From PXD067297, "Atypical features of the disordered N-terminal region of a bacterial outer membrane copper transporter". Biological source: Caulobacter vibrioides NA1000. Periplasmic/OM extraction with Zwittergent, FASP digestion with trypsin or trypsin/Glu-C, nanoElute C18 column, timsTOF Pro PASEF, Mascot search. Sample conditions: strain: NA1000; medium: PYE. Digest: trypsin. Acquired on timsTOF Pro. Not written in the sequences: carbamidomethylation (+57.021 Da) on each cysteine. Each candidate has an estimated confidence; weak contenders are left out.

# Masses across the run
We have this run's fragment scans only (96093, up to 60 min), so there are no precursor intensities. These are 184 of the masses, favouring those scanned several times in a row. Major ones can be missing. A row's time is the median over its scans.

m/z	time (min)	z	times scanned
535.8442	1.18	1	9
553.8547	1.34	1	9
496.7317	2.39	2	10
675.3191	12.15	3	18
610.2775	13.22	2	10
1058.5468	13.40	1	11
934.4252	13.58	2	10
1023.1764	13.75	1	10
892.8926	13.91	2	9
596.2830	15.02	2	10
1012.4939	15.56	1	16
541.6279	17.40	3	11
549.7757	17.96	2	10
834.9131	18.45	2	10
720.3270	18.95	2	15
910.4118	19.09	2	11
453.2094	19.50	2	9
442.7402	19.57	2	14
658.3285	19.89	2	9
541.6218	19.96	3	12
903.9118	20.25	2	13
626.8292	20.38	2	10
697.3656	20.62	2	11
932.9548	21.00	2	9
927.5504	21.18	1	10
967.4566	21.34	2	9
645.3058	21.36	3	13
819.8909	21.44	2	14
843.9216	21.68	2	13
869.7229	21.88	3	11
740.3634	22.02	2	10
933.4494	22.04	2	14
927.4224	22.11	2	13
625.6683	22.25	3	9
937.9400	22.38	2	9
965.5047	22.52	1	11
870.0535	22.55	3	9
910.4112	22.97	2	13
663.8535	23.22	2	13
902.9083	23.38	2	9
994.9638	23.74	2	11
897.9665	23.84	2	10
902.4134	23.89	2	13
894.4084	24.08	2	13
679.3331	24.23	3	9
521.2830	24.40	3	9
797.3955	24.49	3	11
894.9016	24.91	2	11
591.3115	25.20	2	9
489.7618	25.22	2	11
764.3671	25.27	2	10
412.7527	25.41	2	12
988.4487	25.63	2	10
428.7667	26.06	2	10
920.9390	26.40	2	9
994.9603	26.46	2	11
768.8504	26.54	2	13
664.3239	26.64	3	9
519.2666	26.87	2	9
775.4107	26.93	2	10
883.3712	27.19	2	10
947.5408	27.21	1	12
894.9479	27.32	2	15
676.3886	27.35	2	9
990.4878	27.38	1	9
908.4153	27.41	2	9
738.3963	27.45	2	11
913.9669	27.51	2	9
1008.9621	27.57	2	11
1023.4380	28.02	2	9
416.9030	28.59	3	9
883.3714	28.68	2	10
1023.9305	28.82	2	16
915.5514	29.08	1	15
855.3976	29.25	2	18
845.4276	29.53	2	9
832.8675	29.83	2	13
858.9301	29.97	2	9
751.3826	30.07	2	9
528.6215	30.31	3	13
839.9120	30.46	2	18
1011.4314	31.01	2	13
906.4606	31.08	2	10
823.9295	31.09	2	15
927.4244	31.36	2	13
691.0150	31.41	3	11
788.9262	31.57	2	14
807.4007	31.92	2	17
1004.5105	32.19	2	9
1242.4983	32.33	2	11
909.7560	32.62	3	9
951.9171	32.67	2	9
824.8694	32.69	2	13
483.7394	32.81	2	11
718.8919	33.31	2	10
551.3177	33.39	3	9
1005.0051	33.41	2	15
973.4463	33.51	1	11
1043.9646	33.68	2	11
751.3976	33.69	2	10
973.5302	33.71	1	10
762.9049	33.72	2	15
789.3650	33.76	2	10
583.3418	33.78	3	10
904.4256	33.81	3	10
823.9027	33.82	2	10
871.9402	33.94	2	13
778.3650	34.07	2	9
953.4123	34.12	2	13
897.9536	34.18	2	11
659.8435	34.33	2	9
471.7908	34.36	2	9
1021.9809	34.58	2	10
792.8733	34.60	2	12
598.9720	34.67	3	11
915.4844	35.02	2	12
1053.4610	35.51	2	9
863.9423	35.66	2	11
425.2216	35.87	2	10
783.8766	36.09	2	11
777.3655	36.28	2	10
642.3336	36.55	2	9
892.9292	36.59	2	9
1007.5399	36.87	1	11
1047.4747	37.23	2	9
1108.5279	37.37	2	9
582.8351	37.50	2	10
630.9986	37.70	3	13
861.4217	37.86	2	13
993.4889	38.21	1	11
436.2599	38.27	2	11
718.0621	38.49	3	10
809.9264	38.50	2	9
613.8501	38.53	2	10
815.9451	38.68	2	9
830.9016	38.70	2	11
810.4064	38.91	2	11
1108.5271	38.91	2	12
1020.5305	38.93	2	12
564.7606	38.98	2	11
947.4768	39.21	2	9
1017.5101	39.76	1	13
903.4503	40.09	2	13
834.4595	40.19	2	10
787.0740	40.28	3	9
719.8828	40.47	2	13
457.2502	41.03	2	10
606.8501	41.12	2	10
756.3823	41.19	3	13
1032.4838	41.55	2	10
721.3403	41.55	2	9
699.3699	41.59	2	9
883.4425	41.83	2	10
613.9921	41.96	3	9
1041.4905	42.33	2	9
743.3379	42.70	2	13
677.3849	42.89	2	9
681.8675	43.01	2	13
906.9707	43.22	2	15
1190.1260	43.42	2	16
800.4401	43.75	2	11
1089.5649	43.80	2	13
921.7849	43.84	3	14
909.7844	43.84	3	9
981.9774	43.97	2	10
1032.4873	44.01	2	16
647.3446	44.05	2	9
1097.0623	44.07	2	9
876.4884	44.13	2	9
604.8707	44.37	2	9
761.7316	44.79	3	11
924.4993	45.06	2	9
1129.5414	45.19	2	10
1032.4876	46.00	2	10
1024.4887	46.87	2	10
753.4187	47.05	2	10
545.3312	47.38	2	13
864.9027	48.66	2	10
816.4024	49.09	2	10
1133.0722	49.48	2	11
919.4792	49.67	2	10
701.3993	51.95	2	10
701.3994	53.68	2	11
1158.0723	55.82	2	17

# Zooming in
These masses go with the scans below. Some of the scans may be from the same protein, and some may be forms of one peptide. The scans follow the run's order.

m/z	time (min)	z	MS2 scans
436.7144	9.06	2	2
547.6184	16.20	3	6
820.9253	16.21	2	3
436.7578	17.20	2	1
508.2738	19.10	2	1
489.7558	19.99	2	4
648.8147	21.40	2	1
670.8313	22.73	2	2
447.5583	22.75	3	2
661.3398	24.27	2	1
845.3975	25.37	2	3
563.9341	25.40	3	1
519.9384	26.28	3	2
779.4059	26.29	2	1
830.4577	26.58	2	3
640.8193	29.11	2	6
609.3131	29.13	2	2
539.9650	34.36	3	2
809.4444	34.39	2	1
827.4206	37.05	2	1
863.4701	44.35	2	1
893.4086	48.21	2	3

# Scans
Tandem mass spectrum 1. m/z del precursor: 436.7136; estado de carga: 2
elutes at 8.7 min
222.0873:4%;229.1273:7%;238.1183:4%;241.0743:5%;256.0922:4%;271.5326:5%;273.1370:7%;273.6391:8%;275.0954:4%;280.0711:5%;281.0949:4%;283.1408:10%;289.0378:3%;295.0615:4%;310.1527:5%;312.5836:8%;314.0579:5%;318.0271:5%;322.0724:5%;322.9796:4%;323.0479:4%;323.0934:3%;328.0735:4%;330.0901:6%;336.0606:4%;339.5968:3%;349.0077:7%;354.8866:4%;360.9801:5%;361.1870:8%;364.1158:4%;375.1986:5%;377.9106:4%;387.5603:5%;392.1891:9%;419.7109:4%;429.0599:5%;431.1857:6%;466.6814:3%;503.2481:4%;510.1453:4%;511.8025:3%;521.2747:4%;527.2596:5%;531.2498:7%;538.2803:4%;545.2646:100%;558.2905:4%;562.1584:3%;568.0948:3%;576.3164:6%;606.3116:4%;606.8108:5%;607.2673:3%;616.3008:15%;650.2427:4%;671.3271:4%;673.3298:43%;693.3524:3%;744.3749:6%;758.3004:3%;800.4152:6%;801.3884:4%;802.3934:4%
Best match: AGAGAPSADR
Match probability: 99%
Protein: L-sorbosone dehydrogenase (CCNA_00817, A0A0H3C4N5)
Fragment annotation: 273.1370 (y5 2+), 310.1527 (b5-H2O), 361.1870 (y3), 392.1891 (y9-H2O 2+), 431.1857 (y4-NH3), 527.2596 (y5-H2O), 545.2646 (y5), 616.3008 (y6), 673.3298 (y7), 744.3749 (y8), 801.3884 (y9), 802.3934 (y9 isotope)

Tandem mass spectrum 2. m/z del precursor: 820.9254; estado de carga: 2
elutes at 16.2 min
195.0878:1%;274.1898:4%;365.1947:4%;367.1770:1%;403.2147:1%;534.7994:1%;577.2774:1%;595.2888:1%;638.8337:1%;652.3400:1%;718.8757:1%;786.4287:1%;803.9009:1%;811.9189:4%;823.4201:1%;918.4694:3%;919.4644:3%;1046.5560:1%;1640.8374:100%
Best match: AHGVTEKPYTPADVR
Match probability: 90%
Protein: M61 glycyl aminopeptidase (CCNA_02622, A0A0H3CCL1)
Fragment annotation: 274.1898 (y2), 365.1947 (b4), 577.2774 (b6-H2O), 595.2888 (b6), 638.8337 (y11 2+), 811.9189 (parent-H2O 2+), 918.4694 (y8), 1046.5560 (y9), 1640.8374 (parent)

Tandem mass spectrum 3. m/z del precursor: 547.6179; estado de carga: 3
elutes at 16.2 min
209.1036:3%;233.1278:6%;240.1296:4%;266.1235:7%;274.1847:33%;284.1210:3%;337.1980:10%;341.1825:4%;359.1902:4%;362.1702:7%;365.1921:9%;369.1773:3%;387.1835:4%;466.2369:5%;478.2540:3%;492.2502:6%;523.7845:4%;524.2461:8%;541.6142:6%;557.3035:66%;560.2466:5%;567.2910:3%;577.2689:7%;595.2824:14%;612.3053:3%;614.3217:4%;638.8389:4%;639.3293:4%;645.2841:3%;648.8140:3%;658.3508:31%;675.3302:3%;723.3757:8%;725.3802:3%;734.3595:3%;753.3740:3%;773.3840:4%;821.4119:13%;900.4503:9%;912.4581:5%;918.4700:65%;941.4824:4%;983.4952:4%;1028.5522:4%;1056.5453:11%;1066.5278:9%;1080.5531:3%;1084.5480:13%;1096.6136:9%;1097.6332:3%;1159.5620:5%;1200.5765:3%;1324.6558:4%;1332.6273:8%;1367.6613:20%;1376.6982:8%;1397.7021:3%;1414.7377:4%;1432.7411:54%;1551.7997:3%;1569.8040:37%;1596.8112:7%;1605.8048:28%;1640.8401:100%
The same neutral mass as scan 2, in a different charge state and at about the same time. The peaks in common include scan 2's b4, b6, y2, y8 and y11 2+.
Best match: AHGVTEKPYTPADVR
Match probability: 99%
Protein: M61 glycyl aminopeptidase (CCNA_02622, A0A0H3CCL1)
Fragment annotation: 209.1036 (b2), 266.1235 (b3), 274.1847 (y2), 284.1210 (internal-PAD), 337.1980 (a4), 341.1825 (internal-TEK-H2O), 359.1902 (internal-TEK), 362.1702 (internal-PYT), 365.1921 (b4), 466.2369 (b5), 478.2540 (y13 3+), 492.2502 (b9 2+), 523.7845 (y9 2+), 541.6142 (parent-H2O 3+), 557.3035 (y5), 567.2910 (a6), 577.2689 (b6-H2O), 595.2824 (b6), 638.8389 (y11 2+), 645.2841 (internal-PYTPAD), 658.3508 (y6), 675.3302 (b13-H2O 2+), 723.3757 (b7), 821.4119 (y7), 900.4503 (y8-H2O), 918.4700 (y8), 983.4952 (b9), 1028.5522 (y9-H2O), 1056.5453 (a10), 1066.5278 (b10-H2O), 1084.5480 (b10), 1367.6613 (b13), 1414.7377 (y13-H2O), 1432.7411 (y13), 1551.7997 (y14-H2O), 1569.8040 (y14), 1640.8401 (parent)

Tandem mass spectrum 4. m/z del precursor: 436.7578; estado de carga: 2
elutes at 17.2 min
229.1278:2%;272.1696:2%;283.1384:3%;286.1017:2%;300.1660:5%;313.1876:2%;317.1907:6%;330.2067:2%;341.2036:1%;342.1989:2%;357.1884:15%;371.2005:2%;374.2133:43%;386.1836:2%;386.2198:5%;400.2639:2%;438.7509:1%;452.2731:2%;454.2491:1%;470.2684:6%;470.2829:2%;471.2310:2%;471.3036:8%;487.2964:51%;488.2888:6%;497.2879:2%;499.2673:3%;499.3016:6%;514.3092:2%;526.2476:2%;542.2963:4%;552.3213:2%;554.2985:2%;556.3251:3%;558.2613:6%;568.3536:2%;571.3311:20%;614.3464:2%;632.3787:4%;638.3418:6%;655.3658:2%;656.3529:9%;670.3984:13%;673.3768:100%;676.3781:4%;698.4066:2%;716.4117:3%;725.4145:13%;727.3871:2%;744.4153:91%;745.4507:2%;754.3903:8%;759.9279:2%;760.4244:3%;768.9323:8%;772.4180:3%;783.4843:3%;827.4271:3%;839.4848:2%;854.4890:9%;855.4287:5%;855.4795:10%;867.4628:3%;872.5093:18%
Best match: KAWLGAAR
Match probability: 99%
Protein: M61 glycyl aminopeptidase (CCNA_02622, A0A0H3CCL1)
Fragment annotation: 229.1278 (y2-NH3), 300.1660 (y3-NH3), 313.1876 (internal-LGAA), 317.1907 (y3), 357.1884 (y4-NH3), 374.2133 (y4), 386.2198 (b3), 470.2684 (y5-NH3), 471.3036 (a4), 487.2964 (y5), 499.3016 (b4), 556.3251 (b5), 656.3529 (y6-NH3), 670.3984 (a7), 673.3768 (y6), 698.4066 (b7), 727.3871 (y7-NH3), 744.4153 (y7), 872.5093 (parent)

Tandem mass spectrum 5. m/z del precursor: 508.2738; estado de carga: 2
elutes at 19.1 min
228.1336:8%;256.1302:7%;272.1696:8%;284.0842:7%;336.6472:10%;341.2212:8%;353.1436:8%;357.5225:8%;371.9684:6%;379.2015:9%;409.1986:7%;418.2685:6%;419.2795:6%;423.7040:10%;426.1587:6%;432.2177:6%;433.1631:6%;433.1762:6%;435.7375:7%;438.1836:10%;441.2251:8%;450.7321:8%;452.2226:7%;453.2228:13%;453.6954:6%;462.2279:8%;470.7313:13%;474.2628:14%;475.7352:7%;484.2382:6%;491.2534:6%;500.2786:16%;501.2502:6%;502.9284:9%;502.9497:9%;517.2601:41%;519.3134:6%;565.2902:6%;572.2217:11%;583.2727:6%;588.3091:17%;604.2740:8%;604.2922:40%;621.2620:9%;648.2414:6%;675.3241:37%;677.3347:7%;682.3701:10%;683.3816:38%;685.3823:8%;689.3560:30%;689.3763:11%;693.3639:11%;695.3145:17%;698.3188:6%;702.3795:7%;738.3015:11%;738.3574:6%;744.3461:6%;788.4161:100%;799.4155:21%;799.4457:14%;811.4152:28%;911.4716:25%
Best match: NIIASPDGTK
Match probability: 90%
Protein: L-sorbosone dehydrogenase (CCNA_00817, A0A0H3C4N5)
Fragment annotation: 228.1336 (b2), 256.1302 (internal-ASP), 341.2212 (b3), 517.2601 (y5), 604.2922 (y6), 675.3241 (y7), 693.3639 (b7-H2O), 788.4161 (y8)

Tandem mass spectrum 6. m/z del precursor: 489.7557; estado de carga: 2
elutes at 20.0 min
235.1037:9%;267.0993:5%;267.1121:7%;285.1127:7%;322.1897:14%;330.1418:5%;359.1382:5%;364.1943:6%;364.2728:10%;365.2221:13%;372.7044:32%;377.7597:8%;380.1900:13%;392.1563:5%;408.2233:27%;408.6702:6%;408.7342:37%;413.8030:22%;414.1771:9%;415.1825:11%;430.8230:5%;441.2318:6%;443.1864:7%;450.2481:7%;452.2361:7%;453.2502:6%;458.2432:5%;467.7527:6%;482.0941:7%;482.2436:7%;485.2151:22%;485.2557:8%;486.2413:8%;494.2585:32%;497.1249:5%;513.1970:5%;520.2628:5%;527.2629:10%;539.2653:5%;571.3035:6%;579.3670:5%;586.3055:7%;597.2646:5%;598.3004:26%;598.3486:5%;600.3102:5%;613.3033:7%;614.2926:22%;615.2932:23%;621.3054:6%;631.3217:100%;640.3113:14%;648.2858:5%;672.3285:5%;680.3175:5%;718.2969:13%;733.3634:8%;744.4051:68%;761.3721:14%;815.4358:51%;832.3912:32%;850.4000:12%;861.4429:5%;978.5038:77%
Best match: YAIHEFAK
Match probability: 99%
Protein: M61 glycyl aminopeptidase (CCNA_02622, A0A0H3CCL1)
Fragment annotation: 235.1037 (b2), 322.1897 (internal-AIH), 364.1943 (y6-NH3 2+), 365.2221 (y3), 372.7044 (y6 2+), 380.1900 (internal-IHE), 408.2233 (y7 2+), 414.1771 (internal-HEF), 485.2151 (internal-HEFA), 485.2557 (b4), 494.2585 (y4), 527.2629 (internal-IHEF), 613.3033 (y5-H2O), 614.2926 (b5), 631.3217 (y5), 733.3634 (a6), 744.4051 (y6), 761.3721 (b6), 815.4358 (y7), 832.3912 (b7), 978.5038 (parent)

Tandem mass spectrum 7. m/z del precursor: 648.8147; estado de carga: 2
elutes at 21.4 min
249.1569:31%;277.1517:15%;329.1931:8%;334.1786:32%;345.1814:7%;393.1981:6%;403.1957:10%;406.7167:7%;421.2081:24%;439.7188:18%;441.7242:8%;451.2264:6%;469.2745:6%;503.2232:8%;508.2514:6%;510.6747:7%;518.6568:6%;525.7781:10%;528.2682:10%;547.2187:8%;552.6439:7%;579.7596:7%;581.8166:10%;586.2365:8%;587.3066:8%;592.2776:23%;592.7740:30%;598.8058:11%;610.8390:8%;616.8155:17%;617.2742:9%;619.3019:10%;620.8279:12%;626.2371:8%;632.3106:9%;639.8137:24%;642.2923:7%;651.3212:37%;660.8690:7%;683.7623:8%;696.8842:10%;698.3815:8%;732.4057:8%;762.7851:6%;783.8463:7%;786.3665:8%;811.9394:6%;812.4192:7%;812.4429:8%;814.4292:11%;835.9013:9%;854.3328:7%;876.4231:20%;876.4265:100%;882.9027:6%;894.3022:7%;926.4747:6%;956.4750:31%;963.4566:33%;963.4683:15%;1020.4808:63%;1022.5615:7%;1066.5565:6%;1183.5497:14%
Best match: LYGSPQEM[Oxidation]SLR
Match probability: 99%
Protein: M61 glycyl aminopeptidase (CCNA_02622, A0A0H3CCL1)
Fragment annotation: 249.1569 (a2), 277.1517 (b2), 334.1786 (b3), 403.1957 (b4-H2O), 421.2081 (b4), 592.2776 (y10 2+), 592.7740 (y10 2+ isotope), 616.8155 (parent-CH4SO 2+), 639.8137 (parent-H2O 2+), 651.3212 (y5), 876.4231 (y7), 963.4566 (y8), 1020.4808 (y9), 1183.5497 (y10)

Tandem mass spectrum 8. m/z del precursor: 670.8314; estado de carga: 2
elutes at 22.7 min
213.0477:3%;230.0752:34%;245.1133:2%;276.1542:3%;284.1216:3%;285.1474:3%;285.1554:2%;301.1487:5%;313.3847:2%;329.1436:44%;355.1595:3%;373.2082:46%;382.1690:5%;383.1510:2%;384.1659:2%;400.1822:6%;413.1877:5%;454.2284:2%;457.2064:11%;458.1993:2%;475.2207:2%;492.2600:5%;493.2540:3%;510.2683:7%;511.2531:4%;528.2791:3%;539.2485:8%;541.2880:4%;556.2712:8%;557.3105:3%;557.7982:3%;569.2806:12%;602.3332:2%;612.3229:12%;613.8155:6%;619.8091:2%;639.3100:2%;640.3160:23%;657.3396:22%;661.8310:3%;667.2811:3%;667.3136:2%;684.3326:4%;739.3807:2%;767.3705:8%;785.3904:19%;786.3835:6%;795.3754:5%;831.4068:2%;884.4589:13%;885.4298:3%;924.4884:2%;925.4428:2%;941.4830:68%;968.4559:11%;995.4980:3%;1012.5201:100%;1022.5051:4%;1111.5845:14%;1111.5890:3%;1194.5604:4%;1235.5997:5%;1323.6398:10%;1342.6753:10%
Best match: DNVAGVQFHPEK
Match probability: 99%
Protein: Imidazole glycerol phosphate synthase subunit HisH (hisH, Q9A231)
Fragment annotation: 213.0477 (b2-NH3), 230.0752 (b2), 276.1542 (y2), 285.1554 (internal-NVA), 301.1487 (a3), 329.1436 (b3), 373.2082 (y3), 382.1690 (b4-H2O), 383.1510 (b4-NH3), 400.1822 (b4), 457.2064 (b5), 492.2600 (y4-H2O), 510.2683 (y4), 528.2791 (a6), 539.2485 (b6-NH3), 556.2712 (b6), 640.3160 (y5-NH3), 657.3396 (y5), 661.8310 (parent-H2O 2+), 667.3136 (b7-NH3), 684.3326 (b7), 767.3705 (y6-H2O), 785.3904 (y6), 831.4068 (b8), 884.4589 (y7), 941.4830 (y8), 968.4559 (b9), 995.4980 (y9-NH3), 1012.5201 (y9), 1111.5890 (y10), 1194.5604 (b11)

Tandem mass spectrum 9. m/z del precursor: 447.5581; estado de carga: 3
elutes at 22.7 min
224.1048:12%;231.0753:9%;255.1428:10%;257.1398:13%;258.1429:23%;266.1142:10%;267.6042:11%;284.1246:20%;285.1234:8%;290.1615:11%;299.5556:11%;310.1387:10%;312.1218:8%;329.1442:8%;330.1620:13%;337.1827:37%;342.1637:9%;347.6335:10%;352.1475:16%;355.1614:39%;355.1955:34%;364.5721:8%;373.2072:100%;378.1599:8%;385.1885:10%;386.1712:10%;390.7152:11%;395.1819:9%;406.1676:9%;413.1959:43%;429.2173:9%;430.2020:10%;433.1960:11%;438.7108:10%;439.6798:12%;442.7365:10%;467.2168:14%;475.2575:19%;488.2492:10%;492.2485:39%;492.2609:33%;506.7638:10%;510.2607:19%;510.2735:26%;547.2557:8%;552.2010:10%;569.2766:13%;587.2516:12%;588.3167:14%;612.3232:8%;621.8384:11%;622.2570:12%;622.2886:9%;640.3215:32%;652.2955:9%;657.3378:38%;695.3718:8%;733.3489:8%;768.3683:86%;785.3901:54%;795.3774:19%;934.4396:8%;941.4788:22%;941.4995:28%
The same neutral mass as scan 8, in a different charge state and at about the same time. Recurring here: that scan's b3, y3, y4, y5, y6 and y8.
Best match: DNVAGVQFHPEK
Match probability: 99%
Protein: Imidazole glycerol phosphate synthase subunit HisH (hisH, Q9A231)
Fragment annotation: 258.1429 (y2-H2O), 312.1218 (b3-NH3), 329.1442 (b3), 355.1955 (y3-H2O), 373.2072 (y3), 442.7365 (y7 2+), 492.2609 (y4-H2O), 506.7638 (y9 2+), 510.2607 (y4), 657.3378 (y5), 768.3683 (y6-NH3), 785.3901 (y6), 941.4788 (y8)

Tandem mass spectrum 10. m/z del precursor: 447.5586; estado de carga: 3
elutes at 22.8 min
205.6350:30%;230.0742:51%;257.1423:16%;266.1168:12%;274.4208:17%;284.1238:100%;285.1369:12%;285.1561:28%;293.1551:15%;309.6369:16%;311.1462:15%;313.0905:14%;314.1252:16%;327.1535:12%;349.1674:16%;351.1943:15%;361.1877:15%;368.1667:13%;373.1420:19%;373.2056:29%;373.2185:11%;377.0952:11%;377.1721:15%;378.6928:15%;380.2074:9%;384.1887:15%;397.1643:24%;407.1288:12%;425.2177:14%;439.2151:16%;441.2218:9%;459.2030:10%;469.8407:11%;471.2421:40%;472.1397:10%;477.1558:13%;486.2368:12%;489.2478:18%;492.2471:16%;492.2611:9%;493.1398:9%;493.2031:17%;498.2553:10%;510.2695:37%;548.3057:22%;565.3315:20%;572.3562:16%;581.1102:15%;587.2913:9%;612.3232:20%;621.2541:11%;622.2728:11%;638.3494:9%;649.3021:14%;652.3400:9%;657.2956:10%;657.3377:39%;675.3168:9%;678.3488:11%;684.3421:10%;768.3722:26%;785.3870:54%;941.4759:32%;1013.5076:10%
The same precursor as scan 9 and at about the same time. Shared peaks include scan 9's y3, y4, y5, y6 and y8.
Best match: DNVAGVQFHPEK
Match probability: 99%
Protein: Imidazole glycerol phosphate synthase subunit HisH (hisH, Q9A231)
Fragment annotation: 230.0742 (b2), 285.1561 (internal-NVA), 373.2056 (y3), 384.1887 (y6-H2O 2+), 471.2421 (y8 2+), 492.2611 (y4-H2O), 498.2553 (y9-NH3 2+), 510.2695 (y4), 657.3377 (y5), 684.3421 (b7), 768.3722 (y6-NH3), 785.3870 (y6), 941.4759 (y8)

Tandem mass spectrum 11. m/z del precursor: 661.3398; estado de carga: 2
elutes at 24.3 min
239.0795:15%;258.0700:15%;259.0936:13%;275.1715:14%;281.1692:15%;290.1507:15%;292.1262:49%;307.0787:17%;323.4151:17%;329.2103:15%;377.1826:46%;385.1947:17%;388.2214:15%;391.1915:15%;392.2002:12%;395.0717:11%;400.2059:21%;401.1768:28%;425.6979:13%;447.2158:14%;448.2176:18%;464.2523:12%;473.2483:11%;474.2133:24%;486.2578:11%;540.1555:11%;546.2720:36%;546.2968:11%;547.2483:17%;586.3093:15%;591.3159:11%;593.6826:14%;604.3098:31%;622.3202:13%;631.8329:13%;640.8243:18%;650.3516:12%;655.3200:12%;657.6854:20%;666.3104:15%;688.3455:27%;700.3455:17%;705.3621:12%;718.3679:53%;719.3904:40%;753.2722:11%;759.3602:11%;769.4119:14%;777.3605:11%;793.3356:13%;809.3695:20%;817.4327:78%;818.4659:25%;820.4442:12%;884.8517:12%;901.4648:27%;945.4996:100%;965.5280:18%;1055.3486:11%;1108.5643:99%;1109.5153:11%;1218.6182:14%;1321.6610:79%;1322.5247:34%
Best match: NVYQVTAVDGAGK
Match probability: 99%
Protein: M61 glycyl aminopeptidase (CCNA_02622, A0A0H3CCL1)
Fragment annotation: 275.1715 (y3), 377.1826 (b3), 447.2158 (y5), 464.2523 (y10-H2O 2+), 473.2483 (y10 2+), 546.2720 (y11-NH3 2+), 546.2968 (y6), 586.3093 (b5-H2O), 604.3098 (b5), 705.3621 (b6), 718.3679 (y8), 759.3602 (b7-NH3), 817.4327 (y9), 945.4996 (y10), 1108.5643 (y11)

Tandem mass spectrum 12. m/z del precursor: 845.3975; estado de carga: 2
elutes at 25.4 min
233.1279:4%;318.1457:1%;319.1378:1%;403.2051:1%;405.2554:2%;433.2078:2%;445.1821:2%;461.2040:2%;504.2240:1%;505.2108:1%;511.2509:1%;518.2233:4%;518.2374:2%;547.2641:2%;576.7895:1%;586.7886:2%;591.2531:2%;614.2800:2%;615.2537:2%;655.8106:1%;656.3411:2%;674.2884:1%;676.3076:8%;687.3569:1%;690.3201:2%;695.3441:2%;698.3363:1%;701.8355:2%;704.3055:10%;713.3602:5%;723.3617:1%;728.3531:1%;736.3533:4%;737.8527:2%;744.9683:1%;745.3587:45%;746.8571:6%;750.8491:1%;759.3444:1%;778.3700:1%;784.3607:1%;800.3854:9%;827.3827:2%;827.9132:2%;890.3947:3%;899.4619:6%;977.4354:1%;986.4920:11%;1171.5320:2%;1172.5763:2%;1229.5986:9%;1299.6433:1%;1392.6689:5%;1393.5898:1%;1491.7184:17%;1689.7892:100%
Best match: AEPYGWSVSGHDGTVK
Match probability: 99%
Protein: M61 glycyl aminopeptidase (CCNA_02622, A0A0H3CCL1)
Fragment annotation: 318.1457 (internal-PYG), 433.2078 (a4), 461.2040 (b4), 504.2240 (internal-PYGW), 518.2233 (b5), 586.7886 (y11 2+), 591.2531 (internal-PYGWS), 656.3411 (y6), 676.3076 (a6), 695.3441 (y7-H2O), 704.3055 (b6), 713.3602 (y7), 736.3533 (y14-H2O 2+), 745.3587 (y14 2+), 800.3854 (y8), 890.3947 (b8), 899.4619 (y9), 977.4354 (b9), 986.4920 (y10), 1171.5320 (b11), 1172.5763 (y11), 1229.5986 (y12), 1392.6689 (y13), 1689.7892 (parent)

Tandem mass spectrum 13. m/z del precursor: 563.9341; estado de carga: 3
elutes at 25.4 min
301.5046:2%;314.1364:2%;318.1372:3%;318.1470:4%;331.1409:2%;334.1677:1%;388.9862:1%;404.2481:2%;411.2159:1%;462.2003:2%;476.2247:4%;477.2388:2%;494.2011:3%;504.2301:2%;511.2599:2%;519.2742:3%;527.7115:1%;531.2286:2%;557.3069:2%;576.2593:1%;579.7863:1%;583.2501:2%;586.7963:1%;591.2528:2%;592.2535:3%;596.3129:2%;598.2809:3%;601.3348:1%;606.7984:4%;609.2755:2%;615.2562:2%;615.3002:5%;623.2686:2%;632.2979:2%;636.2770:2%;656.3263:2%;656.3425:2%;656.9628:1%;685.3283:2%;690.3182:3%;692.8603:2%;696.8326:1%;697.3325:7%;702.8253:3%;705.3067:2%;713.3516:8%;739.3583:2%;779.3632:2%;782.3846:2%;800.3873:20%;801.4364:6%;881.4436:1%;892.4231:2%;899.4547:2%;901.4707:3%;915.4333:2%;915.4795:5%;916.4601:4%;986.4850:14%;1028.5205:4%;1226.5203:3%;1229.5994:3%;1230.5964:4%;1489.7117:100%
The same neutral mass as scan 12, at another charge and at about the same time. Shared peaks include that scan's y6, y7, y8, y9, y10, y11 2+ and y12.
Best match: AEPYGWSVSGHDGTVK
Match probability: 99%
Protein: M61 glycyl aminopeptidase (CCNA_02622, A0A0H3CCL1)
Fragment annotation: 318.1470 (internal-PYG), 331.1409 (internal-GWS), 404.2481 (y4), 494.2011 (internal-YGWS), 519.2742 (y5), 586.7963 (y11 2+), 591.2528 (internal-PYGWS), 615.3002 (y12 2+), 656.3425 (y6), 696.8326 (y13 2+), 713.3516 (y7), 782.3846 (y8-H2O), 800.3873 (y8), 881.4436 (y9-H2O), 899.4547 (y9), 986.4850 (y10), 1229.5994 (y12), 1230.5964 (y12 isotope), 1489.7117 (y14)

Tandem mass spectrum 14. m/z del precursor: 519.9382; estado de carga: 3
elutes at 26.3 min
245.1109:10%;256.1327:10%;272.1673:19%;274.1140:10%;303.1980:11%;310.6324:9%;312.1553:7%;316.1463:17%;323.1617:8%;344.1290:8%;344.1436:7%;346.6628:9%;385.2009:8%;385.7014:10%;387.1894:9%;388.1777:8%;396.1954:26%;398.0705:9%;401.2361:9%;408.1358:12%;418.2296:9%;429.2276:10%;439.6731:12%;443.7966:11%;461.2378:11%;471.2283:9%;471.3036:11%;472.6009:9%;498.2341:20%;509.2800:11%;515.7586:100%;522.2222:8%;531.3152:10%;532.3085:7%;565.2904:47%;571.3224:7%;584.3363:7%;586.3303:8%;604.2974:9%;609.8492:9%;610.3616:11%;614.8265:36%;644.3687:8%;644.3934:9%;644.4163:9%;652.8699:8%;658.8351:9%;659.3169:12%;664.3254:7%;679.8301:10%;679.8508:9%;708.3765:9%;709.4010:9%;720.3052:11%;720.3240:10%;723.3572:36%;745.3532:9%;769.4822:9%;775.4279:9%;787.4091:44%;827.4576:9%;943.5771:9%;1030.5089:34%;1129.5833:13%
Best match: ISEVVGWSNDAKPR
Match probability: 99%
Protein: L-sorbosone dehydrogenase (CCNA_00817, A0A0H3C4N5)
Fragment annotation: 272.1673 (y2), 312.1553 (b3-H2O), 385.2009 (y7-H2O 2+), 429.2276 (b4), 471.3036 (y4), 515.7586 (y9 2+), 565.2904 (y10 2+), 586.3303 (y5), 614.8265 (y11 2+), 787.4091 (y7), 1030.5089 (y9), 1129.5833 (y10)

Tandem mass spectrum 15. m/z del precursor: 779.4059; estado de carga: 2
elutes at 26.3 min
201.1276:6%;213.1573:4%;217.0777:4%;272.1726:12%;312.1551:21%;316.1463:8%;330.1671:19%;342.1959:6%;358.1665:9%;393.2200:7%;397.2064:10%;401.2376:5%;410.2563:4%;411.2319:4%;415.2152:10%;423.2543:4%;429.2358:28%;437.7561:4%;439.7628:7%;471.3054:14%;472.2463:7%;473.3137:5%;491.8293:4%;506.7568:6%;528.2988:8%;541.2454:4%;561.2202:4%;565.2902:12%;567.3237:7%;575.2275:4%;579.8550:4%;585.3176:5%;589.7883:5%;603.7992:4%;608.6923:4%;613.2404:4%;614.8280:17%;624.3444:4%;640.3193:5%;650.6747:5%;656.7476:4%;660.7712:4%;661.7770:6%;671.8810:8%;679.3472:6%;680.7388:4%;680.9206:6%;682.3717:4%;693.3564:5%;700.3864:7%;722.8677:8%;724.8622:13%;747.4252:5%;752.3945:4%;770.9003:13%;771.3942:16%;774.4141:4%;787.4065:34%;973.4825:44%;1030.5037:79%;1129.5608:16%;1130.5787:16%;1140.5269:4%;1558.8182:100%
Same neutral mass as scan 14, in a different charge state and at about the same time. The peaks in common include that scan's b4, y2, y4, y7, y9, y10, y10 2+ and y11 2+.
Best match: ISEVVGWSNDAKPR
Match probability: 99%
Protein: L-sorbosone dehydrogenase (CCNA_00817, A0A0H3C4N5)
Fragment annotation: 272.1726 (y2), 312.1551 (b3-H2O), 330.1671 (b3), 401.2376 (a4), 411.2319 (b4-H2O), 429.2358 (b4), 471.3054 (y4), 506.7568 (y9-H2O 2+), 528.2988 (b5), 565.2902 (y10 2+), 567.3237 (b6-H2O), 585.3176 (b6), 614.8280 (y11 2+), 679.3472 (y12 2+), 682.3717 (y6-H2O), 700.3864 (y6), 722.8677 (y13 2+), 770.9003 (parent-NH3 2+), 771.3942 (b7), 787.4065 (y7), 973.4825 (y8), 1030.5037 (y9), 1129.5608 (y10), 1140.5269 (b11-H2O)

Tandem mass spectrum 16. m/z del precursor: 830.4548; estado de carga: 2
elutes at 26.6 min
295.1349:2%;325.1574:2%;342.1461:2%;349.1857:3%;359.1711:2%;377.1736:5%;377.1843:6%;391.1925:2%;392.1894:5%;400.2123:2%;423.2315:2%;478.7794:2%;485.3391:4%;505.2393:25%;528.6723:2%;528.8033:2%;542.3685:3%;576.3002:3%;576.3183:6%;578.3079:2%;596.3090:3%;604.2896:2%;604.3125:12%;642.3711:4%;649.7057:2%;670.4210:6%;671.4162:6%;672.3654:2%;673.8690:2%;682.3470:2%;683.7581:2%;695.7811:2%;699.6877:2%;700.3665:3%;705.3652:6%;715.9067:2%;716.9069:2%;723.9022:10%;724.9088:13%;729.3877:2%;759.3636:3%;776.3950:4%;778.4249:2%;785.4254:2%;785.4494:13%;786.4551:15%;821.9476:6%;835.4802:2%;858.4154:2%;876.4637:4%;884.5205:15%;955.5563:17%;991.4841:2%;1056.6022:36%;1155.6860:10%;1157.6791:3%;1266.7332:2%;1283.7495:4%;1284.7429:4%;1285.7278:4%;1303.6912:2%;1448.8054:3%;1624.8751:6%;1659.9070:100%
Against scan 11, this peptide measures about 338.23 Da heavier. Shared peaks include that scan's b3, b5 and b6. Moved by the same mass: scan 11's y5 to 785.4494 (y8 here), y6 to 884.5205 (y9 here), y8 to 1056.6022 (y11 here), y9 to 1155.6860 (y12 here), y10 to 1283.7495 (y13 here).
Best match: NVYQVTAVDGAGKPLK
Match probability: 99%
Protein: M61 glycyl aminopeptidase (CCNA_02622, A0A0H3CCL1)
Fragment annotation: 349.1857 (a3), 359.1711 (b3-H2O), 377.1843 (b3), 485.3391 (y4), 505.2393 (b4), 528.8033 (y11 2+), 542.3685 (y5), 576.3183 (a5), 604.3125 (b5), 642.3711 (y13 2+), 670.4210 (y7), 705.3652 (b6), 723.9022 (y14 2+), 759.3636 (b7-NH3), 776.3950 (b7), 785.4494 (y8), 821.9476 (parent-NH3 2+), 884.5205 (y9), 955.5563 (y10), 1056.6022 (y11), 1155.6860 (y12), 1283.7495 (y13), 1284.7429 (y13 isotope), 1659.9070 (parent)

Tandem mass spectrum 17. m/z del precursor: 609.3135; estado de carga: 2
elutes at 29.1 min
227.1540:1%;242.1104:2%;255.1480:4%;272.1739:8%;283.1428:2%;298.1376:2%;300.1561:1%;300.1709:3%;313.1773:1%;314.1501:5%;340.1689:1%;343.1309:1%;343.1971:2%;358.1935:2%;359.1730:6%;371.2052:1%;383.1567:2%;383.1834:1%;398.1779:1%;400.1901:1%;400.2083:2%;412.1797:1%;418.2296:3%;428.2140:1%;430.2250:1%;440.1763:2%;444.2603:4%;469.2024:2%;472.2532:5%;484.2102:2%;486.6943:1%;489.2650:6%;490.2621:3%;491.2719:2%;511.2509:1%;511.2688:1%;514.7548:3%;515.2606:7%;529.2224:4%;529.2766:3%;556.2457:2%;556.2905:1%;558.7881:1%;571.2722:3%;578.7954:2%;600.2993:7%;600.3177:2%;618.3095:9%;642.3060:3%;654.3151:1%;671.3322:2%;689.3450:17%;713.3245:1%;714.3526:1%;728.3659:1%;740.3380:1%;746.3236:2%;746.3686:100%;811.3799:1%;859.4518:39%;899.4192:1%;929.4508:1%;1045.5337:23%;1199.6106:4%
Best match: TAWLGAEAEAAK
Match probability: 99%
Protein: M61 glycyl aminopeptidase (CCNA_02622, A0A0H3CCL1)
Fragment annotation: 272.1739 (internal-WL-CO), 300.1709 (internal-WL), 359.1730 (b3), 371.2052 (internal-AWL), 418.2296 (y4), 430.2250 (y9 2+), 444.2603 (a4), 472.2532 (b4), 489.2650 (y5), 511.2688 (b5-H2O), 514.7548 (y10-NH3 2+), 529.2766 (b5), 558.7881 (y11 2+), 600.2993 (parent-H2O 2+), 600.3177 (b6), 618.3095 (y6), 671.3322 (y7-H2O), 689.3450 (y7), 728.3659 (y8-H2O), 746.3686 (y8), 859.4518 (y9), 1045.5337 (y10)

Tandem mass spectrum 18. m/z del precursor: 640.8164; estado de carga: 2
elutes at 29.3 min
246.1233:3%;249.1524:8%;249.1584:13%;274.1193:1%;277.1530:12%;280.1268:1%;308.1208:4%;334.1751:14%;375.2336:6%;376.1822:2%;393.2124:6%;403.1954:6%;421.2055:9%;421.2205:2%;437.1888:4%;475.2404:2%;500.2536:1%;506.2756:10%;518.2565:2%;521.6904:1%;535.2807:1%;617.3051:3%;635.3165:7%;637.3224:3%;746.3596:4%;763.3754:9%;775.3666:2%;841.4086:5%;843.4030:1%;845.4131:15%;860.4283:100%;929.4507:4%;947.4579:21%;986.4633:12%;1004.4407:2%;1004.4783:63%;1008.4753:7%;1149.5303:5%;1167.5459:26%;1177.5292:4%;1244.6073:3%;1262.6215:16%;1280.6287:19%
Compared with scan 7, the neutral mass is about 16.00 Da lighter. The peaks in common include that scan's b2, b3 and b4. Moved by the same mass: scan 7's y5 to 635.3165, y7 to 860.4283, y8 to 947.4579, y9 to 1004.4783, y10 to 1167.5459.
Best match: LYGSPQEMSLR
Match probability: 99%
Protein: M61 glycyl aminopeptidase (CCNA_02622, A0A0H3CCL1)
Fragment annotation: 249.1584 (a2), 277.1530 (b2), 308.1208 (internal-YGS), 334.1751 (b3), 375.2336 (y3), 393.2124 (a4), 403.1954 (b4-H2O), 421.2055 (b4), 500.2536 (b5-H2O), 506.2756 (y4), 518.2565 (b5), 617.3051 (y5-H2O), 635.3165 (y5), 763.3754 (y6), 775.3666 (b7), 843.4030 (y7-NH3), 860.4283 (y7), 929.4507 (y8-H2O), 947.4579 (y8), 986.4633 (y9-H2O), 1004.4783 (y9), 1149.5303 (y10-H2O), 1167.5459 (y10), 1280.6287 (parent)

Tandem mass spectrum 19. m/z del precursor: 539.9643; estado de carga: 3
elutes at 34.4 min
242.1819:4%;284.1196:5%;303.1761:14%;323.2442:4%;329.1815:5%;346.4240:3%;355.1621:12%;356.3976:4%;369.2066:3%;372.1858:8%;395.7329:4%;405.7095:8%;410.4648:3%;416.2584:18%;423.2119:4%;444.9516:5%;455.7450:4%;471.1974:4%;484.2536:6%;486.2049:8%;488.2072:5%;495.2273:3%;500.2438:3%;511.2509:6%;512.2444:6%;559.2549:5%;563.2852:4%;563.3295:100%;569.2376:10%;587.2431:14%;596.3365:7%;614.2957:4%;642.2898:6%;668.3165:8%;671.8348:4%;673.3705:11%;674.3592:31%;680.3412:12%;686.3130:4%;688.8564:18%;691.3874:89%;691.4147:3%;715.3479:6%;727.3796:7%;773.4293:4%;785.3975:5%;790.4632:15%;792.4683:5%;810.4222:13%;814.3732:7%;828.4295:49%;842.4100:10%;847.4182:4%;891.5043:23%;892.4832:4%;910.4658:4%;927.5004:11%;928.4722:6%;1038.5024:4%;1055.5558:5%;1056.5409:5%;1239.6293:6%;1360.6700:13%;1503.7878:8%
Best match: LKPGEAMTVQFIQR
Match probability: 99%
Protein: M61 glycyl aminopeptidase (CCNA_02622, A0A0H3CCL1)
Fragment annotation: 242.1819 (b2), 303.1761 (y2), 329.1815 (internal-TVQ), 355.1621 (internal-PGEA), 395.7329 (y6 2+), 405.7095 (b8-H2O 2+), 416.2584 (y3), 455.7450 (b9-NH3 2+), 486.2049 (internal-PGEAM), 563.3295 (y4), 596.3365 (b6), 674.3592 (y5-NH3), 680.3412 (y12-NH3 2+), 688.8564 (y12 2+), 691.3874 (y5), 727.3796 (b7), 773.4293 (y6-NH3), 790.4632 (y6), 810.4222 (b8-H2O), 828.4295 (b8), 891.5043 (y7), 910.4658 (b9-NH3), 927.5004 (b9), 1055.5558 (b10)

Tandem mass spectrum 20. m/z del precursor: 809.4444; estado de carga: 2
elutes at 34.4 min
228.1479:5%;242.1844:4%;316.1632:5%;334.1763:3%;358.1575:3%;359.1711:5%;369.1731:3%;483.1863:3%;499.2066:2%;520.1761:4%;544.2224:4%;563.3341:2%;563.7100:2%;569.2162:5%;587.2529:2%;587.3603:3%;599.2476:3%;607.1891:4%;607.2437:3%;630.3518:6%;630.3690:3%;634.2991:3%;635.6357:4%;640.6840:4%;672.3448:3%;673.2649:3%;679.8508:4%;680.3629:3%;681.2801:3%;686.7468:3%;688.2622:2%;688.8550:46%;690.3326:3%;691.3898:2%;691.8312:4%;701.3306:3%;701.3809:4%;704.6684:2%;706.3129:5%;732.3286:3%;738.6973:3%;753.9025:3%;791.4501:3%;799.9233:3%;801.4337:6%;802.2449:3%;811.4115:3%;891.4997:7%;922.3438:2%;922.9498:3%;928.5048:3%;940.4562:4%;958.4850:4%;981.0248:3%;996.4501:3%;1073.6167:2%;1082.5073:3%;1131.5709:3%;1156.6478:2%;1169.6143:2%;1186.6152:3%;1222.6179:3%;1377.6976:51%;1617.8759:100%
The same neutral mass as scan 19, at another charge and at about the same time. Shared peaks include that scan's b2, y4, y5, y7 and y12 2+.
Best match: LKPGEAMTVQFIQR
Match probability: 90%
Protein: M61 glycyl aminopeptidase (CCNA_02622, A0A0H3CCL1)
Fragment annotation: 242.1844 (b2), 563.3341 (y4), 679.8508 (y12-H2O 2+), 688.8550 (y12 2+), 691.3898 (y5), 811.4115 (b8-NH3), 891.4997 (y7), 1222.6179 (y10), 1617.8759 (parent)

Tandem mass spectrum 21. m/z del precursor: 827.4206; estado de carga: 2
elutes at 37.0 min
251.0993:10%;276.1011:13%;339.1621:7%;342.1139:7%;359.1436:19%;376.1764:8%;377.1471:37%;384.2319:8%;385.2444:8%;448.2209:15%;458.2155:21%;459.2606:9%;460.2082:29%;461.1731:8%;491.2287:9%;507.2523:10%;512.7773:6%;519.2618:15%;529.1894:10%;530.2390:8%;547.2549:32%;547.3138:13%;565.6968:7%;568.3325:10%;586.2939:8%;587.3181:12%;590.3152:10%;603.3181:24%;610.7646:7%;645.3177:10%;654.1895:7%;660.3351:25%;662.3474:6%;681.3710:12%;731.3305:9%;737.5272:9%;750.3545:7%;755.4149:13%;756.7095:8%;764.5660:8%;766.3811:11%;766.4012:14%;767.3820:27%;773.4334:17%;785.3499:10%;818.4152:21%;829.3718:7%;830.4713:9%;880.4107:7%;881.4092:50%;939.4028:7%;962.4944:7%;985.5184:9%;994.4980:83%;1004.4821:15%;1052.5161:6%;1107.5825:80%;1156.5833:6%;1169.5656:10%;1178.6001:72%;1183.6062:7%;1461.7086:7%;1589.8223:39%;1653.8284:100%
Best match: M[Oxidation]QTVALIDYGSGNLR
Match probability: 99%
Protein: Imidazole glycerol phosphate synthase subunit HisH (hisH, Q9A231)
Fragment annotation: 276.1011 (b2), 359.1436 (b3-H2O), 377.1471 (b3), 384.2319 (y3-H2O), 385.2444 (internal-TVAL), 458.2155 (b4-H2O), 459.2606 (y4), 519.2618 (a5), 547.2549 (b5), 586.2939 (y6-NH3), 603.3181 (y6), 660.3351 (b6), 755.4149 (b7-H2O), 766.3811 (y7), 773.4334 (b7), 818.4152 (parent-H2O 2+), 881.4092 (y8), 994.4980 (y9), 1107.5825 (y10), 1178.6001 (y11), 1461.7086 (b14-H2O), 1653.8284 (parent)

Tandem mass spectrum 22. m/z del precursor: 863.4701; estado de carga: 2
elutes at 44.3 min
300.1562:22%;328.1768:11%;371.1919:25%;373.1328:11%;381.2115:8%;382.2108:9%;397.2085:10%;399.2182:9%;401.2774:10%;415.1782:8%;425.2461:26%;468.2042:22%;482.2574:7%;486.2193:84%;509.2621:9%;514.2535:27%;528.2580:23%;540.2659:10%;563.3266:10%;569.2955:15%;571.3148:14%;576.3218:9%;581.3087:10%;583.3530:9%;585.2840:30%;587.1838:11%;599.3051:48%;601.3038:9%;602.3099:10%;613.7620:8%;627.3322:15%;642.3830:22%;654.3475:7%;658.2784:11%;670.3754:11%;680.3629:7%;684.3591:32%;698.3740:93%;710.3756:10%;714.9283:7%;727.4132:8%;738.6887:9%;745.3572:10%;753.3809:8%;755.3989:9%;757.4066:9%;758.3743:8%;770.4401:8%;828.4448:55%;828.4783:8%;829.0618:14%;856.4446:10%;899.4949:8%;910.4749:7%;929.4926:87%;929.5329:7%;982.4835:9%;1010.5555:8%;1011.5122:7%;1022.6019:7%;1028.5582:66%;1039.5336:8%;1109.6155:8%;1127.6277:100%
Best match: ALDADIVVTADPDLVAK
Match probability: 99%
Protein: Imidazole glycerol phosphate synthase subunit HisH (hisH, Q9A231)
Fragment annotation: 300.1562 (b3), 371.1919 (b4), 468.2042 (b5-H2O), 486.2193 (b5), 599.3051 (b6), 642.3830 (y6), 670.3754 (a7), 680.3629 (b7-H2O), 698.3740 (b7), 757.4066 (y7), 828.4448 (y8), 929.4926 (y9), 1010.5555 (y10-H2O), 1028.5582 (y10), 1109.6155 (y11-H2O), 1127.6277 (y11)

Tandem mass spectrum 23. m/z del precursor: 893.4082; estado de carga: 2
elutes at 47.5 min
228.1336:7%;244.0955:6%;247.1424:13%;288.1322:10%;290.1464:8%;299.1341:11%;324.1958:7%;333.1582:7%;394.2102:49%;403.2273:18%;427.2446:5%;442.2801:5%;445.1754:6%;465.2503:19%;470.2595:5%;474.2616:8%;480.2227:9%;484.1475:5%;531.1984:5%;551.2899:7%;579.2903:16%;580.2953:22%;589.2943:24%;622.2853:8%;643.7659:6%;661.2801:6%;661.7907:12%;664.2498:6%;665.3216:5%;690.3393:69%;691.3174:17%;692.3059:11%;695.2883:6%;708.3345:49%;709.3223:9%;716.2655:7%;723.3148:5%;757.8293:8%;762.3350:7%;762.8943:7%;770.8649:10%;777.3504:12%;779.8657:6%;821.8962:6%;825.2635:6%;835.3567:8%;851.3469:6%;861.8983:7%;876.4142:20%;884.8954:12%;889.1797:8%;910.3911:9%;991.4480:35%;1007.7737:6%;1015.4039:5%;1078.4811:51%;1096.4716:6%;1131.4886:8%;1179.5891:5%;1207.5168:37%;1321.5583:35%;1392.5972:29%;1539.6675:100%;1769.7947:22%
Best match: FVFANESDWTDALDR
Match probability: 99%
Protein: M61 glycyl aminopeptidase (CCNA_02622, A0A0H3CCL1)
Fragment annotation: 247.1424 (b2), 288.1322 (internal-WT), 290.1464 (y2), 394.2102 (b3), 403.2273 (y3), 465.2503 (b4), 474.2616 (y4), 579.2903 (b5), 589.2943 (y5), 661.2801 (y11 2+), 690.3393 (y6), 691.3174 (b6-NH3), 708.3345 (b6), 777.3504 (b7-H2O), 876.4142 (y7), 884.8954 (parent-NH3 2+), 910.3911 (b8), 991.4480 (y8), 1078.4811 (y9), 1096.4716 (b9), 1207.5168 (y10), 1321.5583 (y11), 1392.5972 (y12), 1539.6675 (y13)

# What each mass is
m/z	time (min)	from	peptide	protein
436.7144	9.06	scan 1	AGAGAPSADR	L-sorbosone dehydrogenase (A0A0H3C4N5)
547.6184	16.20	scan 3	AHGVTEKPYTPADVR	M61 glycyl aminopeptidase (A0A0H3CCL1)
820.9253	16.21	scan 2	AHGVTEKPYTPADVR	M61 glycyl aminopeptidase (A0A0H3CCL1)
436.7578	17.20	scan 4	KAWLGAAR	M61 glycyl aminopeptidase (A0A0H3CCL1)
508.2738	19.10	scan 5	NIIASPDGTK	L-sorbosone dehydrogenase (A0A0H3C4N5)
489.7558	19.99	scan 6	YAIHEFAK	M61 glycyl aminopeptidase (A0A0H3CCL1)
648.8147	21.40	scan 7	LYGSPQEM[Oxidation]SLR	M61 glycyl aminopeptidase (A0A0H3CCL1)
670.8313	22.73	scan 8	DNVAGVQFHPEK	hisH
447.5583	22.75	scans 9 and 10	DNVAGVQFHPEK	hisH
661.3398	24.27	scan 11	NVYQVTAVDGAGK	M61 glycyl aminopeptidase (A0A0H3CCL1)
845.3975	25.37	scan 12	AEPYGWSVSGHDGTVK	M61 glycyl aminopeptidase (A0A0H3CCL1)
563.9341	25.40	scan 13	AEPYGWSVSGHDGTVK	M61 glycyl aminopeptidase (A0A0H3CCL1)
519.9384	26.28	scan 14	ISEVVGWSNDAKPR	L-sorbosone dehydrogenase (A0A0H3C4N5)
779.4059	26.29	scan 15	ISEVVGWSNDAKPR	L-sorbosone dehydrogenase (A0A0H3C4N5)
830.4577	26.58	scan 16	NVYQVTAVDGAGKPLK	M61 glycyl aminopeptidase (A0A0H3CCL1)
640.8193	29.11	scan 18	LYGSPQEMSLR	M61 glycyl aminopeptidase (A0A0H3CCL1)
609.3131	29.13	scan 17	TAWLGAEAEAAK	M61 glycyl aminopeptidase (A0A0H3CCL1)
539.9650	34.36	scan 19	LKPGEAMTVQFIQR	M61 glycyl aminopeptidase (A0A0H3CCL1)
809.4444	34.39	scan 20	LKPGEAMTVQFIQR	M61 glycyl aminopeptidase (A0A0H3CCL1)
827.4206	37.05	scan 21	M[Oxidation]QTVALIDYGSGNLR	hisH
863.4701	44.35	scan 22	ALDADIVVTADPDLVAK	hisH
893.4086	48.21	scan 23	FVFANESDWTDALDR	M61 glycyl aminopeptidase (A0A0H3CCL1)

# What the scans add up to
- Scans 1, 5, 14 and 15: 3 peptides of L-sorbosone dehydrogenase (CCNA_00817, A0A0H3C4N5). These scans cover residues 53-66, 123-132 and 210-219 of its 442 residues.
- Scans 2, 3, 4, 6, 7, 11, 12, 13, 16, 17, 18, 19, 20 and 23: 10 peptides of M61 glycyl aminopeptidase (CCNA_02622, A0A0H3CCL1). These scans cover residues 70-93, 97-112, 372-382, 437-451, 498-505, 542-570 and 607-618 of its 618 residues.
- Scans 8, 9, 10, 21 and 22: 3 peptides of Imidazole glycerol phosphate synthase subunit HisH (hisH, Q9A231). These scans cover residues 1-15, 29-45 and 185-196 of its 213 residues.